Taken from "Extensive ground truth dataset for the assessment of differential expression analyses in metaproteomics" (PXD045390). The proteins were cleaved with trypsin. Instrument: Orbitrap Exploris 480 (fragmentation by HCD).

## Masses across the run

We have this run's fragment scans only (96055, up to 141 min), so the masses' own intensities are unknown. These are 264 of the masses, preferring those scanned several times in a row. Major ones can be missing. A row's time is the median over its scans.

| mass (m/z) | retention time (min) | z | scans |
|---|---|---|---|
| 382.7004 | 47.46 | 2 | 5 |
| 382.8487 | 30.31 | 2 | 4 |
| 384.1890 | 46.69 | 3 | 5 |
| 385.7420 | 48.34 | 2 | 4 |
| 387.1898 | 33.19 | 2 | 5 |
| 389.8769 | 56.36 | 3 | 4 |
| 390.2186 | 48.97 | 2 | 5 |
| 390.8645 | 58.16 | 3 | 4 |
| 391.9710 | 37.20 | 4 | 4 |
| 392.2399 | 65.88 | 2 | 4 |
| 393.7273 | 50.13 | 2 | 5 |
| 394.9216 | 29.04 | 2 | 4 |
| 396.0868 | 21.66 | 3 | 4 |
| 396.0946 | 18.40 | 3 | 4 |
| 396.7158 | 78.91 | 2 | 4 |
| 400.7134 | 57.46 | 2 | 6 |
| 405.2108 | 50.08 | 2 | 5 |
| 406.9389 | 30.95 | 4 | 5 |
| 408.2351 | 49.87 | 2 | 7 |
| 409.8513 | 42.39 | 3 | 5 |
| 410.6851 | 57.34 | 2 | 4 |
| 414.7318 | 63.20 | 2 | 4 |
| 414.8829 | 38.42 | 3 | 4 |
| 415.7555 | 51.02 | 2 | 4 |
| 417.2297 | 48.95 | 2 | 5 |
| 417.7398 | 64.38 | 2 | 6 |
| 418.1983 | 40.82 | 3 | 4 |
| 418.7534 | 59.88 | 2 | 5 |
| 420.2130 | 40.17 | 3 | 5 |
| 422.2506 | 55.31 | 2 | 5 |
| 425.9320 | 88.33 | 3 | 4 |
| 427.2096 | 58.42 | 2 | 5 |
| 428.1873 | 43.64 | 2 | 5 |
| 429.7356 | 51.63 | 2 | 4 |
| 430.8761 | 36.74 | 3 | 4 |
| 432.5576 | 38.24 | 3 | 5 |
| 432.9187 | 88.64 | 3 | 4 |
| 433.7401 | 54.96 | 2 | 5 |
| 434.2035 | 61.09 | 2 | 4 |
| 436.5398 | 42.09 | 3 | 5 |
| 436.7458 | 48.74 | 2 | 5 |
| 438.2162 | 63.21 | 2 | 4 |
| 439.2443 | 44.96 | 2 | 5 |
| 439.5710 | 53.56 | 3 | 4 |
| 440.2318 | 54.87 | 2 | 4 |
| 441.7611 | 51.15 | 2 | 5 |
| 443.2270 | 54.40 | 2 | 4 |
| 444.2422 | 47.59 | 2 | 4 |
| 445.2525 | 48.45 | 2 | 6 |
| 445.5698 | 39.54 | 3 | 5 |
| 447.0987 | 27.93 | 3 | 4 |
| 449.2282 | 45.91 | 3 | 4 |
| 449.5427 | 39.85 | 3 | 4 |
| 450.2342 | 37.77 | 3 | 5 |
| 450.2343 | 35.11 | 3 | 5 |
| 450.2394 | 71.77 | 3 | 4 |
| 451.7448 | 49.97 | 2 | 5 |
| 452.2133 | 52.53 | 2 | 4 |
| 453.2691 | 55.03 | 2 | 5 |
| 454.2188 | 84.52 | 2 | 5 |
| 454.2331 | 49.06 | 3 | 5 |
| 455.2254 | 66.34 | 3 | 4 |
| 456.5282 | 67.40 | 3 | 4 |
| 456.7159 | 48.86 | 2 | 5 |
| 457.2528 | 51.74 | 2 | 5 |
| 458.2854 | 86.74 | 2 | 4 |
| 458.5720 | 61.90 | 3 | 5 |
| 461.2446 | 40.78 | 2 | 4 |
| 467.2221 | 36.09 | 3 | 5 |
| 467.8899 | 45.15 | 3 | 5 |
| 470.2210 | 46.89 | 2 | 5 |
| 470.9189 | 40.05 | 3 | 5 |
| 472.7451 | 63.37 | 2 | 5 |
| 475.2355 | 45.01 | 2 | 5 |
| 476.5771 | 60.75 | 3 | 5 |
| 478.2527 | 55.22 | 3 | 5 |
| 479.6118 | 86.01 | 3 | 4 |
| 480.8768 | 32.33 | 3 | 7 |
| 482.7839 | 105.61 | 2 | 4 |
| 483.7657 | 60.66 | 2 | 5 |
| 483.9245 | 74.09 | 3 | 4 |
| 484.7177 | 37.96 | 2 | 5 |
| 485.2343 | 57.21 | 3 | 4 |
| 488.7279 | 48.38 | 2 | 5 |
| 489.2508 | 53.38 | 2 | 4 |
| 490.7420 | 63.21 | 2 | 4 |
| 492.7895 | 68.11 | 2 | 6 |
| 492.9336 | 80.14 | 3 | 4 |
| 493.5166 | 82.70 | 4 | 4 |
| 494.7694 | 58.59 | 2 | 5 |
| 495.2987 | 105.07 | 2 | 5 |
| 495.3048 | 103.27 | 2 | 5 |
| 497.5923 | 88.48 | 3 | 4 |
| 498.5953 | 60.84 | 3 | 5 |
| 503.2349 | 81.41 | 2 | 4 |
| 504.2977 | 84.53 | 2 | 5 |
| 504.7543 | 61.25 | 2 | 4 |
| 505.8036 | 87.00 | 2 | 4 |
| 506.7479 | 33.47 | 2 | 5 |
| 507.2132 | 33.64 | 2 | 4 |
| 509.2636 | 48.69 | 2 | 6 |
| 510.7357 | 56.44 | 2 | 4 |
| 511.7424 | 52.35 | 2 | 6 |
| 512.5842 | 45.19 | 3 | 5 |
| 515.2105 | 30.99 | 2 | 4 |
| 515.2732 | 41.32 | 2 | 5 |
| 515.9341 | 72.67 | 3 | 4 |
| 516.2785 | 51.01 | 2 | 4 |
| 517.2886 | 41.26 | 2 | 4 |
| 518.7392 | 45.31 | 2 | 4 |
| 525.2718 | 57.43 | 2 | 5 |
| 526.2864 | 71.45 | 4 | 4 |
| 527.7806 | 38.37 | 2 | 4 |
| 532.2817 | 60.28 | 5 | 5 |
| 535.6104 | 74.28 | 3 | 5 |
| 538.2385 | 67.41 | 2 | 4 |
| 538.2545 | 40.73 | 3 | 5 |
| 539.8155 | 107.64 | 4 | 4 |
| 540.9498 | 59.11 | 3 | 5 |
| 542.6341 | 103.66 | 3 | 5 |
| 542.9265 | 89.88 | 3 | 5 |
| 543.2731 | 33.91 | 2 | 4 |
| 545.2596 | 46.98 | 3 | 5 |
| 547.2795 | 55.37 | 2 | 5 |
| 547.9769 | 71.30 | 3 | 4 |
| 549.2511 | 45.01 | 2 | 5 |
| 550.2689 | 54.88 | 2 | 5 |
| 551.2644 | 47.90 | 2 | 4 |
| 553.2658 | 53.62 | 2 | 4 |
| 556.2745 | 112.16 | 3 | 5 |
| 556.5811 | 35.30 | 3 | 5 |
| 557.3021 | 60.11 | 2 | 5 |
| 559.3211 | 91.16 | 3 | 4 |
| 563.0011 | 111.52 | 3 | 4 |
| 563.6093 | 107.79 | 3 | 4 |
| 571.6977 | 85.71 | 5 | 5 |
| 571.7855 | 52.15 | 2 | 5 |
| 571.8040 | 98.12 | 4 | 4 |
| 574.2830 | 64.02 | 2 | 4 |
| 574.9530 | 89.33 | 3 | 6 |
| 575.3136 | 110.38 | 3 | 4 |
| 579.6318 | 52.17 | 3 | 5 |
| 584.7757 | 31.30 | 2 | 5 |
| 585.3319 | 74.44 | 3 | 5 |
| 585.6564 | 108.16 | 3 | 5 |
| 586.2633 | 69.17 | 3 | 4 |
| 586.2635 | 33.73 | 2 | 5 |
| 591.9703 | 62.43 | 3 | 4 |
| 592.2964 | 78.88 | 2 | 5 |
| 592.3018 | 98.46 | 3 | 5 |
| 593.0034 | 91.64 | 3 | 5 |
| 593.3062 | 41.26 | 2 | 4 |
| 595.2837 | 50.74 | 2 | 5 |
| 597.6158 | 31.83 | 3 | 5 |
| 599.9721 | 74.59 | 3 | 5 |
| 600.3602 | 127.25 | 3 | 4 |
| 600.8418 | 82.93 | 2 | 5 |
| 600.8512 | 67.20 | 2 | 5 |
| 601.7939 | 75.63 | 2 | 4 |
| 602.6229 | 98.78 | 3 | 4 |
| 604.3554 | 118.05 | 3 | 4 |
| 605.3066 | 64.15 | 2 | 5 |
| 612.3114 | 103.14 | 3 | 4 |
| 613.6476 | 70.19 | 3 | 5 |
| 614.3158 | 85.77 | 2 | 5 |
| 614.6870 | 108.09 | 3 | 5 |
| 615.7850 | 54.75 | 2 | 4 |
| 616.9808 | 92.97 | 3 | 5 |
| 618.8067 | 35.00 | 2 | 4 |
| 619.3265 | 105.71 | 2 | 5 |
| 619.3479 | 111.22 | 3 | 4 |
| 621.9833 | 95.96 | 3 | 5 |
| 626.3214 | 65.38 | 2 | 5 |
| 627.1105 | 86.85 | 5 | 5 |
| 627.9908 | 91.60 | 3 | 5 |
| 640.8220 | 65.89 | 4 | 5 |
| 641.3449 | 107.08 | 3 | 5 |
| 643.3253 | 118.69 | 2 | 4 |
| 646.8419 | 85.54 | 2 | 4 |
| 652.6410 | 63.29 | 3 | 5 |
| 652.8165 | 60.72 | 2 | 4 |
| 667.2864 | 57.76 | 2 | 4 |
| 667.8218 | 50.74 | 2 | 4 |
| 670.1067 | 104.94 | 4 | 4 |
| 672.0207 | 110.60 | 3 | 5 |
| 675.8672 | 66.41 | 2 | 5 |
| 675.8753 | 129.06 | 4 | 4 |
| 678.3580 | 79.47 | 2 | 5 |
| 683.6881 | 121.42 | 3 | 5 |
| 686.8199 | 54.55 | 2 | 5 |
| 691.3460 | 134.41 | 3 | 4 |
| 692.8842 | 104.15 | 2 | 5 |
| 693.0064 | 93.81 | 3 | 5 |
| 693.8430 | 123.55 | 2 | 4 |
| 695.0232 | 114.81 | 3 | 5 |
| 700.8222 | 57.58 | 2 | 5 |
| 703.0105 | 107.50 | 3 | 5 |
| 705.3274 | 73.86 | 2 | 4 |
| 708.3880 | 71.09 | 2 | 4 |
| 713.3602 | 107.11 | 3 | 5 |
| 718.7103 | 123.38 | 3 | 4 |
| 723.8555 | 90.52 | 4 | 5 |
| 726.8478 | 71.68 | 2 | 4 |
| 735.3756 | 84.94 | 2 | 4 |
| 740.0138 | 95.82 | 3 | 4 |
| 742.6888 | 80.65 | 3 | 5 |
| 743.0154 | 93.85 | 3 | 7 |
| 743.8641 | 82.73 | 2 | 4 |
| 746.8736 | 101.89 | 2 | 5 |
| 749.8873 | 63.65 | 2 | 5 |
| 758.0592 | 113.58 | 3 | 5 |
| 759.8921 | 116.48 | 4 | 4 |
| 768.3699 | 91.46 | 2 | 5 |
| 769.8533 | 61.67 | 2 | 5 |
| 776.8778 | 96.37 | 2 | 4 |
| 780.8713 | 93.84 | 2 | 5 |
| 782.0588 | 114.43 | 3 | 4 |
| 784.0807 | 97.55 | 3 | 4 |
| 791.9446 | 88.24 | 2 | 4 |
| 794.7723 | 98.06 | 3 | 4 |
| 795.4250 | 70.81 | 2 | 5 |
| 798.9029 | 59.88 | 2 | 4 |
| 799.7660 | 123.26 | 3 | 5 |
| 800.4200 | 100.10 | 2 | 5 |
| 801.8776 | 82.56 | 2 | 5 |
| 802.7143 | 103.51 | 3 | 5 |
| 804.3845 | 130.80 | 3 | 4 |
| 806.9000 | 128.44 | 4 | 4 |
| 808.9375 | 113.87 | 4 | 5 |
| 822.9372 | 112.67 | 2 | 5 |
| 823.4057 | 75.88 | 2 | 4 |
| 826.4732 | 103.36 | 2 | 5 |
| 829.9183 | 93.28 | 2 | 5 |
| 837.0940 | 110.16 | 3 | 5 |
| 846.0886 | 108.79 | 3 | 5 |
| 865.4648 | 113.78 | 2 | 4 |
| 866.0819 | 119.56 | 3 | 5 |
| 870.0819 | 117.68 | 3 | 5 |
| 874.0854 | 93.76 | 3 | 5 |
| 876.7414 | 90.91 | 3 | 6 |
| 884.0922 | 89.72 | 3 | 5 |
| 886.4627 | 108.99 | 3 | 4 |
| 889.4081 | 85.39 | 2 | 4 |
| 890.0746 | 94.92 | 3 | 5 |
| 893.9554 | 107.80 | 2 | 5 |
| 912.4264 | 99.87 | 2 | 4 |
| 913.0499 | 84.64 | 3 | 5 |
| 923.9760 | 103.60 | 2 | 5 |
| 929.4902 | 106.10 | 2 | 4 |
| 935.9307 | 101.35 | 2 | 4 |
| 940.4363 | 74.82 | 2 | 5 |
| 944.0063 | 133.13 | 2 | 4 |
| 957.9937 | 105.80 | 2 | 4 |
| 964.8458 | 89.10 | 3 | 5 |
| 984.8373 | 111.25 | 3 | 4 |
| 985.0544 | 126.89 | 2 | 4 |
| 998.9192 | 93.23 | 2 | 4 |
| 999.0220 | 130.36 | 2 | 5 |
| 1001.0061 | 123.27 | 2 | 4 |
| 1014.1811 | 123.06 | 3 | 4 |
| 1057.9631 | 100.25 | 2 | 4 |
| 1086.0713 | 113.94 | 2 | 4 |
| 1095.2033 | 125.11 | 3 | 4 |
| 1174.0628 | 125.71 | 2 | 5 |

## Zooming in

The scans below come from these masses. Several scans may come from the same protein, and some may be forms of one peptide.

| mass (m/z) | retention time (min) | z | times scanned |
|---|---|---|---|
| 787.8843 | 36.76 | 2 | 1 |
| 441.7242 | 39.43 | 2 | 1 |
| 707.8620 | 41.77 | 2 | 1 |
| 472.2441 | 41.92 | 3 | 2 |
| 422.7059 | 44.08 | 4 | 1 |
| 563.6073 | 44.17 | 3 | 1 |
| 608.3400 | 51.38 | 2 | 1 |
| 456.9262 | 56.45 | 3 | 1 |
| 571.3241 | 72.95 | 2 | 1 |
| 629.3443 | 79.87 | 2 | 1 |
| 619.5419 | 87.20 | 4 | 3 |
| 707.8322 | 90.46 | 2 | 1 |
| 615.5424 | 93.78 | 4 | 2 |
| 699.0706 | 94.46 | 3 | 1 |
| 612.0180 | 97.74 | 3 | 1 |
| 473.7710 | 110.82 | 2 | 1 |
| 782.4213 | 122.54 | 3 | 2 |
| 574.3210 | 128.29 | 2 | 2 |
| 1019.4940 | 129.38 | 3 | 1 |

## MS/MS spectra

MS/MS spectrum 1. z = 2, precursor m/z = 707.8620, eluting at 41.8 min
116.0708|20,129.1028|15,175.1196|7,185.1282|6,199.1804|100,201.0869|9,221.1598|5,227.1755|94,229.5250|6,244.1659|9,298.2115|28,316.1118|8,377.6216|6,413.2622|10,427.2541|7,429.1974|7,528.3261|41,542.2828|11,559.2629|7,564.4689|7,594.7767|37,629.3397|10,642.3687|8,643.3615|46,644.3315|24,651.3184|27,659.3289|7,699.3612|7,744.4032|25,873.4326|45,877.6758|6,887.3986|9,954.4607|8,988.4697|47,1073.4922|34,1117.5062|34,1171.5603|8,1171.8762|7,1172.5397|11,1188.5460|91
Ion assignments:
m/z 116.07: y1 +P
m/z 244.17: y2 +K
m/z 528.33: y4 +QR
m/z 643.36: y5 +D
m/z 744.40: y6 +T
m/z 873.43: y7 +E
m/z 988.47: y8 +D
m/z 1117.51: y9 +E
m/z 559.26: y9++
m/z 1188.55: y10 +A
m/z 594.78: y10++
m/z 651.32: y11++ +L
m/z 227.18: b2 +IL
m/z 298.21: b3 +A
m/z 427.25: b4 +E
m/z 542.28: b5 +D
m/z 887.40: b8 +ETD
m/z 1171.56: b10 +QR
m/z 199.18: a2
m/z 699.36: parent-NH3++
m/z 185.13: int. LA
m/z 201.09: int. AE
m/z 316.11: int. AED
m/z 413.26: int. QRK
m/z 429.20: int. LAED
Ranking:
1. ILAEDETDQRKP (0.99)

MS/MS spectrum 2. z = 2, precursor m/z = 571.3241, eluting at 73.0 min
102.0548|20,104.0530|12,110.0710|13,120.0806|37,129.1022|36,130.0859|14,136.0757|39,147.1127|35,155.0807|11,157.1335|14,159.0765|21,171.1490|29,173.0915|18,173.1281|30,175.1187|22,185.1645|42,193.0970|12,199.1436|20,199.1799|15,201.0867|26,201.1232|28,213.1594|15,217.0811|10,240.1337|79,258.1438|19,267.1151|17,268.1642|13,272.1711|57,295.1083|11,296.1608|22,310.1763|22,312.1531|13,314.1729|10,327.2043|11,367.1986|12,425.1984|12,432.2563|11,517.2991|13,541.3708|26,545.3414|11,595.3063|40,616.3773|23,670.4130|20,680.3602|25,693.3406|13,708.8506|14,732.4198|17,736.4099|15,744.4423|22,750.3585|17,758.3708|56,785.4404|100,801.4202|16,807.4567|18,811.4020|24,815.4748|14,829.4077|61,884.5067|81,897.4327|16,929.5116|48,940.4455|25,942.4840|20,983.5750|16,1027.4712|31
Ion assignments:
m/z 147.11: y1 +K
m/z 541.37: y5
m/z 670.41: y6 +E
m/z 785.44: y7 +D
m/z 884.51: y8 +V
m/z 983.58: y9 +V
m/z 159.08: b2 +GT
m/z 258.14: b3 +V
m/z 129.10: y1-H2O
m/z 130.09: y1-NH3
m/z 240.13: b3-H2O
m/z 314.17: int. VVD
m/z 102.05: imm. E
Ranking:
1. GTVVDEPALIK (0.95)
Looks chimeric with: LSEMYADLAK (2+, m/z 570.78): b2 201.12, y5 517.30, y6 680.36, y7 811.40, y8 940.45, y9 1027.47

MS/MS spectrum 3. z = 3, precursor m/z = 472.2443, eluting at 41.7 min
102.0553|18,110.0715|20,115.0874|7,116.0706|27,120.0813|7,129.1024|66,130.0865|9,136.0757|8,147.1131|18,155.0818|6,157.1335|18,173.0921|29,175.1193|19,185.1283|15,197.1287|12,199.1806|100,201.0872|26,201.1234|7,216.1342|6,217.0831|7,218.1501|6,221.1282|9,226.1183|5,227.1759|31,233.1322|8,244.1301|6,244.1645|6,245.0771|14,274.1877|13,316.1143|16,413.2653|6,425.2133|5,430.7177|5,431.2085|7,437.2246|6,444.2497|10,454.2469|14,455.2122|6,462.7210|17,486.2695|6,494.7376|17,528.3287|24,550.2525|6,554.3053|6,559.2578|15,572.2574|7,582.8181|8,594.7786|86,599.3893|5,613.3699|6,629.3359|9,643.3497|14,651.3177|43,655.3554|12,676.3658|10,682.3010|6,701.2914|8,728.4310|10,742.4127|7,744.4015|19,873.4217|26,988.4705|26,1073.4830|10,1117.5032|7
Same neutral mass as scan 1, at another charge and at about the same time. Recurring here: that scan's y4, y5, y6, y8, y9, y9++, y10++ and y11++.
Ion assignments:
m/z 116.07: y1 +P
m/z 244.16: y2 +K
m/z 528.33: y4 +QR
m/z 643.35: y5 +D
m/z 744.40: y6 +T
m/z 437.22: y7++ +E
m/z 988.47: y8 +D
m/z 494.74: y8++
m/z 1117.50: y9 +E
m/z 559.26: y9++
m/z 594.78: y10++ +A
m/z 651.32: y11++ +L
m/z 227.18: b2 +IL
m/z 550.25: y9-H2O++
m/z 199.18: a2
m/z 157.13: int. LA-CO
m/z 173.09: int. AE-CO
m/z 185.13: int. LA
m/z 201.09: int. AE
m/z 217.08: int. TD
m/z 245.08: int. ED
m/z 316.11: int. AED
m/z 102.06: imm. E
Ranking:
1. ILAEDETDQRKP (0.99)

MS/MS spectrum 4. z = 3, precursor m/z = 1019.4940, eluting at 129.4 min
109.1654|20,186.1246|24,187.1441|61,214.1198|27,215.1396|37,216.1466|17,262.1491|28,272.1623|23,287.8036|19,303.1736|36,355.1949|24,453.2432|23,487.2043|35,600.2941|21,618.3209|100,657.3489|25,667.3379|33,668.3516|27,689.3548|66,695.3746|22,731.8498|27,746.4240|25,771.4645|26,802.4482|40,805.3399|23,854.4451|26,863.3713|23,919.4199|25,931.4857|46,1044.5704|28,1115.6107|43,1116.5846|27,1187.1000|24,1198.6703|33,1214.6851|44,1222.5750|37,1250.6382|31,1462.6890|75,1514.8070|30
Ion assignments: no ion series assigned
Ranking: no confident match

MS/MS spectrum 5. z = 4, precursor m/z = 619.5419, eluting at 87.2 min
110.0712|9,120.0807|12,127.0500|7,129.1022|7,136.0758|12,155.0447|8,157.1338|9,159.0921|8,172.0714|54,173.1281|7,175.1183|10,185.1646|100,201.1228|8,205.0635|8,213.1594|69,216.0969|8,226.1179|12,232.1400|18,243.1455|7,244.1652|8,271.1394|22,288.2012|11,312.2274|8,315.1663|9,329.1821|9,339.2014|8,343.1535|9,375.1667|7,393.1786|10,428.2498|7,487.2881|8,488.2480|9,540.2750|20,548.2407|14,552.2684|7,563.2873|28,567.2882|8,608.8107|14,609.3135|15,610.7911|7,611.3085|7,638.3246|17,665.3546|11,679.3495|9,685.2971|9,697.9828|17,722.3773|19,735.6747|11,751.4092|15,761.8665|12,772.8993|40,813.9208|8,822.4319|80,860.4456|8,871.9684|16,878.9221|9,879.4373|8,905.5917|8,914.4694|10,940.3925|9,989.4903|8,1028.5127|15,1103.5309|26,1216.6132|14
Ion assignments:
m/z 175.12: y1 +R
m/z 232.14: y2 +G
m/z 548.24: y6
m/z 685.30: y7 +H
m/z 343.15: y7++
m/z 761.87: y15++
m/z 878.92: y17++ +PH
m/z 697.98: y20+++ +GMM[+15.9949]
m/z 735.67: y21+++ +L
m/z 172.07: b2 +GN
m/z 271.14: b3 +V
m/z 155.04: b2-NH3
m/z 243.15: a3
m/z 110.07: imm. H
Ranking:
1. GNVLGMM[+15.9949]PHPENLIEAAHGGSDGR (0.45)
2. GNVLGM[+15.9949]MPHPENLIEAAHGGSDGR (0.40)
The site of the modification is ambiguous.
Looks chimeric with: IVVTNLLNEDAEKEIR (3+, m/z 619.35): b2 213.16, y2 288.20, b3 312.23, y7 860.45, y8 989.49, y9 1103.53, y10 1216.61

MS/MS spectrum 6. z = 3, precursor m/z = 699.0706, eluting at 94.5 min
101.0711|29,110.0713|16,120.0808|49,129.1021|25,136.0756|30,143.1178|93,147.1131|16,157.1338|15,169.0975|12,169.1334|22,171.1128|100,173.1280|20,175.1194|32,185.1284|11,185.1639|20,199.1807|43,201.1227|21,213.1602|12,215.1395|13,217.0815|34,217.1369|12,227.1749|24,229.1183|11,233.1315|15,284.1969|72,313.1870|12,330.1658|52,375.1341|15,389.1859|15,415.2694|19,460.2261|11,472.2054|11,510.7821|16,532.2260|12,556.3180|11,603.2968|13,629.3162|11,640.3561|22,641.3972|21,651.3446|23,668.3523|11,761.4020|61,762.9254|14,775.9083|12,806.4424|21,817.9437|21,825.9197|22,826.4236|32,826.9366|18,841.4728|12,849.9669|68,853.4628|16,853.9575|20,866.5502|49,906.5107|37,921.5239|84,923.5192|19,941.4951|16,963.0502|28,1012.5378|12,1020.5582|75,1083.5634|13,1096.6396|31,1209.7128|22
Ion assignments:
m/z 147.11: y1 +K
m/z 641.40: y6
m/z 866.55: y8 +PK
m/z 1096.64: y10 +TE
m/z 1209.71: y11 +L
m/z 762.93: y14++ +DSI
m/z 806.44: y15++ +S
m/z 849.97: y16++ +S
m/z 906.51: y17++ +L
m/z 963.05: y18++ +L
m/z 171.11: b2 +AV
m/z 284.20: b3 +L
m/z 129.10: y1-H2O
m/z 668.35: b7-H2O
m/z 143.12: a2
m/z 101.07: imm. Q
Ranking:
1. AVLLSSDSILTEPKPGVQIK (0.99)

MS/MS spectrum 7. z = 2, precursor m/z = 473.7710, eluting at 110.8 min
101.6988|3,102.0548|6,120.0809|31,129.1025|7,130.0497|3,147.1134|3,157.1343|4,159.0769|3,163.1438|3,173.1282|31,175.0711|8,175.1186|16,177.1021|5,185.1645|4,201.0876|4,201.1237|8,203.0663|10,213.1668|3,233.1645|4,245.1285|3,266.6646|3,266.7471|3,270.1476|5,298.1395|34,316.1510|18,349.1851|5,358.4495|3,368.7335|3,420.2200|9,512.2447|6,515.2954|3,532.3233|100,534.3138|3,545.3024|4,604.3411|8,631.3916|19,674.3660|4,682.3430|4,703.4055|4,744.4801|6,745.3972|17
Ion assignments:
m/z 175.12: y1 +R
m/z 532.32: y4 +PFL
m/z 266.66: y4++
m/z 631.39: y5 +V
m/z 744.48: y6 +L
m/z 203.07: b2 +DS
m/z 316.15: b3 +L
m/z 515.30: y4-NH3
m/z 298.14: b3-H2O
m/z 175.07: a2
m/z 173.13: int. SL-CO
m/z 201.12: int. SL
m/z 245.13: int. PF
m/z 120.08: imm. F
Ranking:
1. DSLVPFLR (0.70)

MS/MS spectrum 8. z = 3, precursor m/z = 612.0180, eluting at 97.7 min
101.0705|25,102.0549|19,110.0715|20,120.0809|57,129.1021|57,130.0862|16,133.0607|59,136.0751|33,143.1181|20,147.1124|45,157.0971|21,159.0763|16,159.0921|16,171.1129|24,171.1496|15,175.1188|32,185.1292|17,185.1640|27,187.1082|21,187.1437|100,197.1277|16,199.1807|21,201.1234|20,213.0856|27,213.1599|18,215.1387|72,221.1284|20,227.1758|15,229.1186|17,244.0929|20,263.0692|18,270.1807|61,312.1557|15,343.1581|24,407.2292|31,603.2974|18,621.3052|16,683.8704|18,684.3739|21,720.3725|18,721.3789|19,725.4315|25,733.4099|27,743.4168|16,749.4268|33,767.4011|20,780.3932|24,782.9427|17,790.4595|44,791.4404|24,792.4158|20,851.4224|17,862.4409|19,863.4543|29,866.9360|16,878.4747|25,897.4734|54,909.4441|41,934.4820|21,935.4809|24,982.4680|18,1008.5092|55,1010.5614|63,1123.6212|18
Ion assignments:
m/z 147.11: y1 +K
m/z 725.43: y6
m/z 897.47: y8 +GD
m/z 1010.56: y9 +I
m/z 683.87: y12++ +DQI
m/z 733.41: y13++ +V
m/z 782.94: y14++ +V
m/z 157.10: b2 +VG
m/z 270.18: b3 +L
m/z 130.09: y1-NH3
m/z 129.10: a2
m/z 343.16: int. VDQ
m/z 101.07: imm. Q
m/z 110.07: imm. H
m/z 684.37: y12++ M+1
Ranking:
1. VGLVVDQIIGDHQTVIK (0.99)

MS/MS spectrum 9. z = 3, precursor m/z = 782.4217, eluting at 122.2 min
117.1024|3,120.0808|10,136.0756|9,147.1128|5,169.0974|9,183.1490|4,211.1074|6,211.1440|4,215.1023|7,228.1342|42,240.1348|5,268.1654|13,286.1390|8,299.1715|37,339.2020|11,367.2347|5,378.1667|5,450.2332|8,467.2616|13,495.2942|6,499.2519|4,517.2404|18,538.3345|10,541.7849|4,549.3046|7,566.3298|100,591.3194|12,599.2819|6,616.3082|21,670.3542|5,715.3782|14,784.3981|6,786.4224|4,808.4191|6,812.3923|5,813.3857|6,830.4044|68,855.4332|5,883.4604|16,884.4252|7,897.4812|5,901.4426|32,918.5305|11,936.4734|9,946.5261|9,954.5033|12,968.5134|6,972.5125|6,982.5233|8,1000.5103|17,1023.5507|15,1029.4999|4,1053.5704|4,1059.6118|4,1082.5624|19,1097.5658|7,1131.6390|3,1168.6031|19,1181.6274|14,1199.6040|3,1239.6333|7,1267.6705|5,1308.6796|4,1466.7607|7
Ion assignments: no ion series assigned
Ranking: not identified

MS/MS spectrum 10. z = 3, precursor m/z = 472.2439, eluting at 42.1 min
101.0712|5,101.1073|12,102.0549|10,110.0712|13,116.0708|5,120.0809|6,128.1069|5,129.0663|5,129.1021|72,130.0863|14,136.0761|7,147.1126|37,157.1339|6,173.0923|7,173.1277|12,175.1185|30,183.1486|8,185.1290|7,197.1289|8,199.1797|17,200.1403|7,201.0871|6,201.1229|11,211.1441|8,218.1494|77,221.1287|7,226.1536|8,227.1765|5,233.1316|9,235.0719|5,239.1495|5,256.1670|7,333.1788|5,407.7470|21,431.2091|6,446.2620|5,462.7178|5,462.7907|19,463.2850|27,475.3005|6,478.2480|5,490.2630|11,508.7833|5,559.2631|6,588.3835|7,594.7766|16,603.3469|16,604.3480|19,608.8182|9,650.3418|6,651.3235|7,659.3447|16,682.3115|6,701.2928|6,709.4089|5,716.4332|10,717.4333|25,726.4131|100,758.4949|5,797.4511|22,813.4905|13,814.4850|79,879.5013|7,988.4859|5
Same neutral mass as scan 1, in a different charge state and at about the same time. Shared peaks include scan 1's b2, y1, y8, y9++, y10++ and y11++.
Ion assignments:
m/z 116.07: y1 +P
m/z 988.49: y8
m/z 559.26: y9++ +E
m/z 594.78: y10++ +A
m/z 651.32: y11++ +L
m/z 227.18: b2 +IL
m/z 650.34: b11++
m/z 199.18: a2
m/z 101.07: imm. Q
m/z 101.11: imm. K
m/z 102.05: imm. E
Ranking:
1. ILAEDETDQRKP (0.90)
Looks chimeric with: KPLLVTDR (2+, m/z 471.29): y1 175.12, y4 490.26, y5 603.35, y6 716.43, y7 813.49

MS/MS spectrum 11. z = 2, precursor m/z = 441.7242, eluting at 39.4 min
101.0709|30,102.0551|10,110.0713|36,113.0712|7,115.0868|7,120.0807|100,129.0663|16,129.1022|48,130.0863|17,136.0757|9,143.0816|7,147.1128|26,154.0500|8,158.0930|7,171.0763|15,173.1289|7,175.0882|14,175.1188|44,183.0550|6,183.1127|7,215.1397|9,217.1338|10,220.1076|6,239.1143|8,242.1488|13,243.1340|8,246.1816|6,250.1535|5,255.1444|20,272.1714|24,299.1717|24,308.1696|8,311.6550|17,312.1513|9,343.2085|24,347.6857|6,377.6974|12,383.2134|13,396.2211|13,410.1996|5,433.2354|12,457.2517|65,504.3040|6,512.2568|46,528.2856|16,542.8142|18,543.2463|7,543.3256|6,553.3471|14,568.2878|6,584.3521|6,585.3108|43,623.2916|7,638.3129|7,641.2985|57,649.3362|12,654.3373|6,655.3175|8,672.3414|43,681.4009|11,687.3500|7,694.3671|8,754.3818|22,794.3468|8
Ion assignments: no ion series assigned
Ranking: no confident match

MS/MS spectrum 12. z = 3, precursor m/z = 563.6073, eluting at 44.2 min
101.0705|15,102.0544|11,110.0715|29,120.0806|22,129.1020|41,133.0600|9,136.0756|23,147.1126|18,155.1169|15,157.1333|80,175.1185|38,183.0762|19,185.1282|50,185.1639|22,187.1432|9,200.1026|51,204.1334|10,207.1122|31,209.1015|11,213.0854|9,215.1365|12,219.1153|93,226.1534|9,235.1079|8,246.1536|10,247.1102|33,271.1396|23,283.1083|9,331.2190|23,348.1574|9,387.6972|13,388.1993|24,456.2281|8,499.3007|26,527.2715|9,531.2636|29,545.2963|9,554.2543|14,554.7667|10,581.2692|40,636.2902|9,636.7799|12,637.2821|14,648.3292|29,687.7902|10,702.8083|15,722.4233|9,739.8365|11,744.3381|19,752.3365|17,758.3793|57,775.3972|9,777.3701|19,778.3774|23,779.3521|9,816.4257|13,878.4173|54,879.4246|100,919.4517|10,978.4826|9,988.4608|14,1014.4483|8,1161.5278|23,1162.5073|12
Ion assignments:
m/z 147.11: y1 +K
m/z 878.42: y8
m/z 1161.53: y11 +PDA
m/z 581.27: y11++
m/z 702.81: y13++ +DQ
m/z 752.34: y14++ +V
m/z 185.13: b2 +AL
m/z 129.10: y1-H2O
m/z 636.29: y12-H2O++
m/z 636.78: y12-NH3++
m/z 157.13: a2
m/z 101.07: imm. Q
m/z 110.07: imm. H
m/z 637.28: y12-NH3++ M+1
m/z 879.42: y8 M+1
Ranking:
1. ALVDQPDADHGDIGHK as its M+1 isotope (0.80)

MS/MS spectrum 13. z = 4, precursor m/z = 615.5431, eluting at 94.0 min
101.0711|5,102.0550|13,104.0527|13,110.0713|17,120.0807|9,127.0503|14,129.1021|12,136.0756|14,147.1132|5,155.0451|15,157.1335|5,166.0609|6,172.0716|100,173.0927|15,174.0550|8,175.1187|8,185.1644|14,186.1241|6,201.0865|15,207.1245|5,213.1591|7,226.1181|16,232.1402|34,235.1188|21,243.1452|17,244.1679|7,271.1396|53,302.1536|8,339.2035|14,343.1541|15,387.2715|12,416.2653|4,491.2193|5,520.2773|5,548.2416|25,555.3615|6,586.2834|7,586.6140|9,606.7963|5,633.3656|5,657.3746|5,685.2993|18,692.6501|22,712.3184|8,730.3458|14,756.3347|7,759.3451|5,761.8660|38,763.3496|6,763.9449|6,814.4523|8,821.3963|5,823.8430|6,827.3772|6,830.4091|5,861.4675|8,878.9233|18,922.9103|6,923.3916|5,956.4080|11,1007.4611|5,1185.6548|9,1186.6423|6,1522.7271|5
Ion assignments:
m/z 175.12: y1 +R
m/z 232.14: y2 +G
m/z 491.22: y5 +GSD
m/z 548.24: y6 +G
m/z 685.30: y7 +H
m/z 343.15: y7++
m/z 756.33: y8 +A
m/z 827.38: y9 +A
m/z 1522.73: y15
m/z 761.87: y15++
m/z 878.92: y17++ +PH
m/z 586.28: y17+++
m/z 692.65: y20+++ +GMM
m/z 730.35: y21+++ +L
m/z 172.07: b2 +GN
m/z 271.14: b3 +V
m/z 821.40: y16-H2O++
m/z 155.05: b2-NH3
m/z 243.15: a3
m/z 173.09: int. EA-CO
m/z 185.16: int. VL-CO
m/z 201.09: int. EA
m/z 207.12: int. PH-CO
m/z 213.16: int. VL
m/z 235.12: int. PH
m/z 302.15: int. LGM
m/z 102.06: imm. E
m/z 104.05: imm. M
m/z 110.07: imm. H
m/z 586.61: y17+++ M+1
Ranking:
1. GNVLGMMPHPENLIEAAHGGSDGR (0.99)

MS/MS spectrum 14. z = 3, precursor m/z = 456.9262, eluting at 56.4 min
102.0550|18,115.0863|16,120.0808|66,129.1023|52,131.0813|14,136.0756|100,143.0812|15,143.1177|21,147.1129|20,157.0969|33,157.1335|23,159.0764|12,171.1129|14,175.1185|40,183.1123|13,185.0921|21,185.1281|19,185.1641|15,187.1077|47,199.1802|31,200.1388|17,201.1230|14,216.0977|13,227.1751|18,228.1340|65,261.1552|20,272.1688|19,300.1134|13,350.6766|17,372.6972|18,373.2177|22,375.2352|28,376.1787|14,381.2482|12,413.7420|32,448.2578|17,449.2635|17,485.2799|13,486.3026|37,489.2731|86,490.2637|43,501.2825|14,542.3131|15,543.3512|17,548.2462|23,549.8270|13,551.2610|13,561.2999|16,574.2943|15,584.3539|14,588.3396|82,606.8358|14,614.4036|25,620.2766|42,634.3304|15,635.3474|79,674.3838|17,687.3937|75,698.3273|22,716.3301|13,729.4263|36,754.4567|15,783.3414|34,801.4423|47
Ion assignments:
m/z 175.12: y1 +R
m/z 588.34: y6
m/z 542.31: y10++
m/z 606.84: y11++ +E
m/z 635.35: y12++ +G
m/z 157.10: b2 +VG
m/z 129.10: a2
m/z 102.06: imm. E
Ranking:
1. VGEERPLALATGR (0.90)

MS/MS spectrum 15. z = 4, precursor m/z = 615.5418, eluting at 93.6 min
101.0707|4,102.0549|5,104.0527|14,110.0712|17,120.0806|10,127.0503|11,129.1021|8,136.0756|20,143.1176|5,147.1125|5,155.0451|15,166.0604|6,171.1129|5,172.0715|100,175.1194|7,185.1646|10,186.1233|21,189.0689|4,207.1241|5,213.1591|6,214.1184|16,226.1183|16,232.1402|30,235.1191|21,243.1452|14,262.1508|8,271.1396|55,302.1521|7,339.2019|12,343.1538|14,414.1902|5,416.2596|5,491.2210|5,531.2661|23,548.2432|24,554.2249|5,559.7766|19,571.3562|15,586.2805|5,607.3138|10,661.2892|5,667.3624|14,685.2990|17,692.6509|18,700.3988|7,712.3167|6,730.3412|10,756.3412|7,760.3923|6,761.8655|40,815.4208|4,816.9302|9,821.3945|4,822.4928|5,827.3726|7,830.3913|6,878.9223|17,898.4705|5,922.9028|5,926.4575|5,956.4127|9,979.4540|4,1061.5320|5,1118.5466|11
Same precursor as scan 13 and at about the same time. Recurring here: scan 13's y7++, y8, y9, y15++, y17++, y17+++, y20+++ and y21+++.
Ion assignments:
m/z 175.12: y1 +R
m/z 232.14: y2 +G
m/z 491.22: y5 +GSD
m/z 548.24: y6 +G
m/z 685.30: y7 +H
m/z 343.15: y7++
m/z 756.34: y8 +A
m/z 827.37: y9 +A
m/z 414.19: y9++
m/z 956.41: y10 +E
m/z 761.87: y15++
m/z 830.39: y16++ +H
m/z 878.92: y17++ +P
m/z 586.28: y17+++
m/z 692.65: y20+++ +GMM
m/z 730.34: y21+++ +L
m/z 172.07: b2 +GN
m/z 271.14: b3 +V
m/z 821.39: y16-H2O++
m/z 155.05: b2-NH3
m/z 243.15: a3
m/z 143.12: int. LG-CO
m/z 171.11: int. LG
m/z 185.16: int. VL-CO
m/z 186.12: int. NV-CO
m/z 189.07: int. GM
m/z 207.12: int. PH-CO
m/z 213.16: int. VL
m/z 214.12: int. NV
m/z 235.12: int. PH
m/z 302.15: int. LGM
m/z 102.05: imm. E
m/z 104.05: imm. M
m/z 110.07: imm. H
Ranking:
1. GNVLGMMPHPENLIEAAHGGSDGR (0.99)

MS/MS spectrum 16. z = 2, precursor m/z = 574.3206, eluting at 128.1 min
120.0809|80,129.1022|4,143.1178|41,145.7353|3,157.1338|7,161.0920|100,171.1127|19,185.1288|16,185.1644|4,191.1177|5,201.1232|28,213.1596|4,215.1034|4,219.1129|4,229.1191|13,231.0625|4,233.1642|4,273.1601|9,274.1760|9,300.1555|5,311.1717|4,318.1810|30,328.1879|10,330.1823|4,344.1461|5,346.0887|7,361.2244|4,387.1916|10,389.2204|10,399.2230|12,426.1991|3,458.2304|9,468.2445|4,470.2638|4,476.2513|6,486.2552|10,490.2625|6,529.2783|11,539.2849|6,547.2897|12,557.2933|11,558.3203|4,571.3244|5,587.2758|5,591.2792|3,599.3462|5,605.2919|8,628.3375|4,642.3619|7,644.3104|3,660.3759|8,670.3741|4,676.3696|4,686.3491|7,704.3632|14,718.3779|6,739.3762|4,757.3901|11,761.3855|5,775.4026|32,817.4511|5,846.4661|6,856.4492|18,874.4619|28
Ion assignments:
m/z 161.09: y2 +AA
m/z 274.18: y3 +I
m/z 171.11: b2 +GL
m/z 318.18: b3 +F
m/z 389.22: b4 +A
m/z 476.25: b5 +S
m/z 547.29: b6 +A
m/z 660.38: b7 +L
m/z 775.40: b8 +D
m/z 874.46: b9 +V
m/z 470.26: y5-H2O
m/z 529.28: b6-H2O
m/z 642.36: b7-H2O
m/z 757.39: b8-H2O
m/z 856.45: b9-H2O
m/z 143.12: a2
m/z 361.22: a4
m/z 157.13: int. AL-CO
m/z 185.13: int. AL
m/z 185.16: int. VI-CO
m/z 191.12: int. FA-CO
m/z 201.12: int. LD-CO
m/z 213.16: int. VI
m/z 215.10: int. DV
m/z 219.11: int. FA
m/z 229.12: int. LD
m/z 300.16: int. ALD
m/z 328.19: int. LDV
m/z 399.22: int. ALDV
m/z 120.08: imm. F
Ranking:
1. GLFASALDVIAA (0.99)

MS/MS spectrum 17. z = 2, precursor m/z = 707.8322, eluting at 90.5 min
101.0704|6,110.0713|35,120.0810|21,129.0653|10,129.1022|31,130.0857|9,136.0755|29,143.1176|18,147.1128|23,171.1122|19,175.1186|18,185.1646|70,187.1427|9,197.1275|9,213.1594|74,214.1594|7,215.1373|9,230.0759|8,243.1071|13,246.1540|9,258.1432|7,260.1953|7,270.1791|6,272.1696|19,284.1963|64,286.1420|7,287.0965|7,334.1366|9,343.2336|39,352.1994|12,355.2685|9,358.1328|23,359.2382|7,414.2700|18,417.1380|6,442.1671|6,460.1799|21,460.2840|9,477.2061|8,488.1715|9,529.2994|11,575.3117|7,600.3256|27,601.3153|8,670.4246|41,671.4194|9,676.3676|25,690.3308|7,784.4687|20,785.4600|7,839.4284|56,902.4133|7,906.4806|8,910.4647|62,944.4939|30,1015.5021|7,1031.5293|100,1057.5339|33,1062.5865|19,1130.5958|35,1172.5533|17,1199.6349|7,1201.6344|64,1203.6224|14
Ion assignments:
m/z 147.11: y1 +K
m/z 343.23: y3 +PV
m/z 414.27: y4 +A
m/z 529.30: y5 +D
m/z 676.37: y6 +F
m/z 839.43: y7 +Y
m/z 910.46: y8 +A
m/z 1057.53: y9 +F
m/z 1172.55: y10 +D
m/z 129.07: b2 +AG
m/z 243.11: b3 +N
m/z 358.13: b4 +D
m/z 129.10: y1-H2O
m/z 130.09: y1-NH3
m/z 488.17: b5-NH3
m/z 101.07: a2
m/z 287.10: int. GND
m/z 334.14: int. DFA
m/z 120.08: imm. F
m/z 136.08: imm. Y
Ranking:
1. AGNDFAYFDAPVK (0.99)

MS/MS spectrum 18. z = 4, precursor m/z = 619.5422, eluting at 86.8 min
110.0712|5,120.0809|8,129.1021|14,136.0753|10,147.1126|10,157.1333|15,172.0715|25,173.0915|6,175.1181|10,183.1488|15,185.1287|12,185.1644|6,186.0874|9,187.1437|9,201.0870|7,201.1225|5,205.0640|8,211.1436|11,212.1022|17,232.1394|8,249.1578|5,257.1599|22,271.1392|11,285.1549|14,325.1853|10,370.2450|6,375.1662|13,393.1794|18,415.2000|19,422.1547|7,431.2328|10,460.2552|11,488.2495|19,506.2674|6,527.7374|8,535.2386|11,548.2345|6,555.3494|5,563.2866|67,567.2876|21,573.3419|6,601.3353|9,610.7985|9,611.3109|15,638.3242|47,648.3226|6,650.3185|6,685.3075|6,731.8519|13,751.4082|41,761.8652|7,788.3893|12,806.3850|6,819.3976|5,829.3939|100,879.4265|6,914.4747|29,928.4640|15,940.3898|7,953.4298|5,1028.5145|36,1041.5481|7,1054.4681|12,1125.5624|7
Ion assignments:
m/z 175.12: y1 +R
m/z 232.14: y2 +G
m/z 548.23: y6
m/z 685.31: y7 +H
m/z 761.87: y15++
m/z 172.07: b2 +GN
m/z 271.14: b3 +V
m/z 953.43: b9
m/z 110.07: imm. H
Ranking:
1. GNVLGMM[+15.9949]PHPENLIEAAHGGSDGR (0.45)
2. GNVLGM[+15.9949]MPHPENLIEAAHGGSDGR (0.40)
The site of the modification is ambiguous.
Looks chimeric with: LPNYLASTGFR (2+, m/z 619.83): b2 211.14, b3 325.19, b4 488.25, y5 567.29, b5 601.34, y6 638.32, y7 751.41, y8 914.47, y9 1028.51, y10 1125.56

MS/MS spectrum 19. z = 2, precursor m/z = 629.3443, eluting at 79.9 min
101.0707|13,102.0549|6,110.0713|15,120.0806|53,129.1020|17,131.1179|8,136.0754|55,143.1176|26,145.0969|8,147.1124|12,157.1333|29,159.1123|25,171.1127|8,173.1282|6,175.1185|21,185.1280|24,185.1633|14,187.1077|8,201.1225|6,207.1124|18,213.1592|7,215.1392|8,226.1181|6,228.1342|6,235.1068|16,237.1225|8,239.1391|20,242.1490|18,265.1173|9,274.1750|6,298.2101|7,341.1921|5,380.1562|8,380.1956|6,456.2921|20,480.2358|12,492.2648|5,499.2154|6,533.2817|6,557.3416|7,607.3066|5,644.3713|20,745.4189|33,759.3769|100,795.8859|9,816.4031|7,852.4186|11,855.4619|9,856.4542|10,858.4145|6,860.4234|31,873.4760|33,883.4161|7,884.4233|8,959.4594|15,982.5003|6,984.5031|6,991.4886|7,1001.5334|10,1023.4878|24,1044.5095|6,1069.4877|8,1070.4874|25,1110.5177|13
Ion assignments:
m/z 175.12: y1 +R
m/z 456.29: y4 +PAL
m/z 557.34: y5 +T
m/z 644.37: y6 +S
m/z 745.42: y7 +T
m/z 873.48: y8 +Q
m/z 1001.53: y9 +Q
m/z 855.46: y8-H2O
m/z 856.45: y8-NH3
m/z 984.50: y9-NH3
m/z 492.26: y9-H2O++
m/z 239.14: b2-H2O
m/z 101.07: imm. Q
Ranking:
1. [+42.0106]-TLQQTSTPALR (0.99)
Looks chimeric with: FSYTPETWAR (2+, m/z 629.30): b2 235.11, b4 499.22, y4 533.28, y6 759.38, y7 860.42, y8 1023.49, y9 1110.52

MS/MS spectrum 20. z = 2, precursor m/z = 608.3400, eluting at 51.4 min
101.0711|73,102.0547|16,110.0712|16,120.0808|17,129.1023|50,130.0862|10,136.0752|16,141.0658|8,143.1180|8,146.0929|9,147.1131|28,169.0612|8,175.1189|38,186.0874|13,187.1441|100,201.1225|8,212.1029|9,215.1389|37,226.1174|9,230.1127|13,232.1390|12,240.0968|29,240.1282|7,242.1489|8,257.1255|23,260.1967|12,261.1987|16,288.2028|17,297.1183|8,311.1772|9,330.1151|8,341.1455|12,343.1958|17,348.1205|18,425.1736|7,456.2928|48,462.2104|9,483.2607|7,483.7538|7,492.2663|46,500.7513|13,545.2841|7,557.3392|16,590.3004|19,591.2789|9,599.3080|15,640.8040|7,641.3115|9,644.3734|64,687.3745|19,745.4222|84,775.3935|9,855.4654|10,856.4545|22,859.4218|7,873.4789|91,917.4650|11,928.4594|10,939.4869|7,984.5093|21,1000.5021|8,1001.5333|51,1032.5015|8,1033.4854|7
Compared with scan 19, this peptide measures about 42.01 Da lighter. The peaks in common include scan 19's y1, y4, y5, y6, y7, y8 and y9.
Ion assignments:
m/z 175.12: y1 +R
m/z 288.20: y2 +L
m/z 456.29: y4 +PA
m/z 557.34: y5 +T
m/z 644.37: y6 +S
m/z 745.42: y7 +T
m/z 873.48: y8 +Q
m/z 1001.53: y9 +Q
m/z 215.14: b2 +TL
m/z 343.20: b3 +Q
m/z 855.47: y8-H2O
m/z 856.45: y8-NH3
m/z 984.51: y9-NH3
m/z 492.27: y9-H2O++
m/z 187.14: a2
m/z 212.10: int. QT-H2O
m/z 230.11: int. QT
m/z 242.15: int. LQ
m/z 257.13: int. QQ
m/z 101.07: imm. Q
Ranking:
1. TLQQTSTPALR (0.99)

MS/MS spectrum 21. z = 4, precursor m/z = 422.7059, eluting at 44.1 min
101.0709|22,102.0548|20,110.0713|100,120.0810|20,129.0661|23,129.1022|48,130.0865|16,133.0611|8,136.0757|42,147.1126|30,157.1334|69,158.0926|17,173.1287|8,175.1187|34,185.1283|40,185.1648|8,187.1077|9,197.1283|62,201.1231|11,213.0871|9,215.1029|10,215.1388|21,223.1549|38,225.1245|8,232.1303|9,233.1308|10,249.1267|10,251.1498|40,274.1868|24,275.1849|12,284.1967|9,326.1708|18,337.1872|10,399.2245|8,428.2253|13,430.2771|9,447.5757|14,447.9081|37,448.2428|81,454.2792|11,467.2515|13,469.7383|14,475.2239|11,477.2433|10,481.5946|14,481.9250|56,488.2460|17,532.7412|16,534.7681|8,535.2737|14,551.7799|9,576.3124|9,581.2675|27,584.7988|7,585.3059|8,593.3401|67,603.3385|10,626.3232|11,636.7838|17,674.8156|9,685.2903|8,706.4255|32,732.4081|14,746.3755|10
Ion assignments:
m/z 147.11: y1 +K
m/z 454.28: y4 +IGH
m/z 626.32: y6 +GD
m/z 475.22: y9++ +ADH
m/z 532.74: y10++ +D
m/z 581.27: y11++ +P
m/z 185.13: b2 +AL
m/z 284.20: b3 +V
m/z 399.22: b4 +D
m/z 129.10: y1-H2O
m/z 130.09: y1-NH3
m/z 636.78: y12-NH3++
m/z 157.13: a2
m/z 101.07: imm. Q
m/z 110.07: imm. H
Ranking:
1. ALVDQPDADHGDIGHK (0.99)

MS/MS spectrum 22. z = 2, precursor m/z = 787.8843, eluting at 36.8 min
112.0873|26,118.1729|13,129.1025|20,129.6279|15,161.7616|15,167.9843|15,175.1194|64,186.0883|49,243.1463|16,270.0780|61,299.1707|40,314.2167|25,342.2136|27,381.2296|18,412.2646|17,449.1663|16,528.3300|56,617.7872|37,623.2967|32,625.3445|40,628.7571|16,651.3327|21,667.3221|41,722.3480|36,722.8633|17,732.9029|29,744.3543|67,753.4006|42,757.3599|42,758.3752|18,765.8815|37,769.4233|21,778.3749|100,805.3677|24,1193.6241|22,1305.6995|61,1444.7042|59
Ion assignments: no ion series assigned
Ranking: no confident match

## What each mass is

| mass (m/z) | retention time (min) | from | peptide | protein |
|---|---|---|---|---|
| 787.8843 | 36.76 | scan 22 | unlabelled | - |
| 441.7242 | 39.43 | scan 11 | unlabelled | - |
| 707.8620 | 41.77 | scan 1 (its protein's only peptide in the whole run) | ILAEDETDQRKP | fixS2 (rests on one peptide) |
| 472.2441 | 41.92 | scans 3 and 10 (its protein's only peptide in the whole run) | ILAEDETDQRKP | fixS2 (rests on one peptide) |
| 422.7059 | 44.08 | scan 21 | ALVDQPDADHGDIGHK | cheA2 |
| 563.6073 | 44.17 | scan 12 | ALVDQPDADHGDIGHK as its M+1 isotope (uncertain) | cheA2, if the peptide is right |
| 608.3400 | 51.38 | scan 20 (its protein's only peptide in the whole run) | TLQQTSTPALR | Transmembrane permease transporter component (Q1M3Q8) (rests on one peptide) |
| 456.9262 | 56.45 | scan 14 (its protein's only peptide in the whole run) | VGEERPLALATGR | Phytanoyl-CoA dioxygenase (Q1MBY8) (rests on one peptide) |
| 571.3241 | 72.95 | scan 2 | GTVVDEPALIK | Glyoxylate reductase (Q1M4L9) |
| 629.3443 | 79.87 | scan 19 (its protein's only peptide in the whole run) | [+42.0106]-TLQQTSTPALR | Transmembrane permease transporter component (Q1M3Q8) (rests on one peptide) |
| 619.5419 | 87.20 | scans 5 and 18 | GNVLGMM[+15.9949]PHPENLIEAAHGGSDGR (site uncertain) | purQ |
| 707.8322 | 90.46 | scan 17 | AGNDFAYFDAPVK | Glyoxylate reductase (Q1M4L9) |
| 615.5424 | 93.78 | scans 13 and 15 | GNVLGMMPHPENLIEAAHGGSDGR | purQ |
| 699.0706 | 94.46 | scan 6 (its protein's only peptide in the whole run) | AVLLSSDSILTEPKPGVQIK | Transmembrane cyclic nucleotide-binding ion channel (Q1M6F4) (rests on one peptide) |
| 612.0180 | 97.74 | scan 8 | VGLVVDQIIGDHQTVIK | cheA2 |
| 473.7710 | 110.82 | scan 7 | DSLVPFLR (uncertain) | cheA2, if the peptide is right |
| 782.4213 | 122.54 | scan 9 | unlabelled | - |
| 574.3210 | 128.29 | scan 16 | GLFASALDVIAA | purQ |
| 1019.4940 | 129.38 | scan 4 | unlabelled | - |

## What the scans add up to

- Scans 2 and 17: 2 peptides of Glyoxylate reductase (pRL120240, Q1M4L9, Rhizobium johnstonii). These scans cover residues 181-193 and 235-245 of its 315 residues.
- Scans 5, 13, 15, 16 and 18: 2 peptides of Phosphoribosylformylglycinamidine synthase subunit PurQ (purQ, Q1MG27, Rhizobium johnstonii). These scans cover residues 188-223 of its 223 residues.
- Scans 8 and 21: 2 peptides of Chemotaxis protein CheA (cheA2, Q1MC07, Rhizobium johnstonii). These scans cover residues 98-113 and 620-636 of its 683 residues. Scans 7 and 12 may belong here too.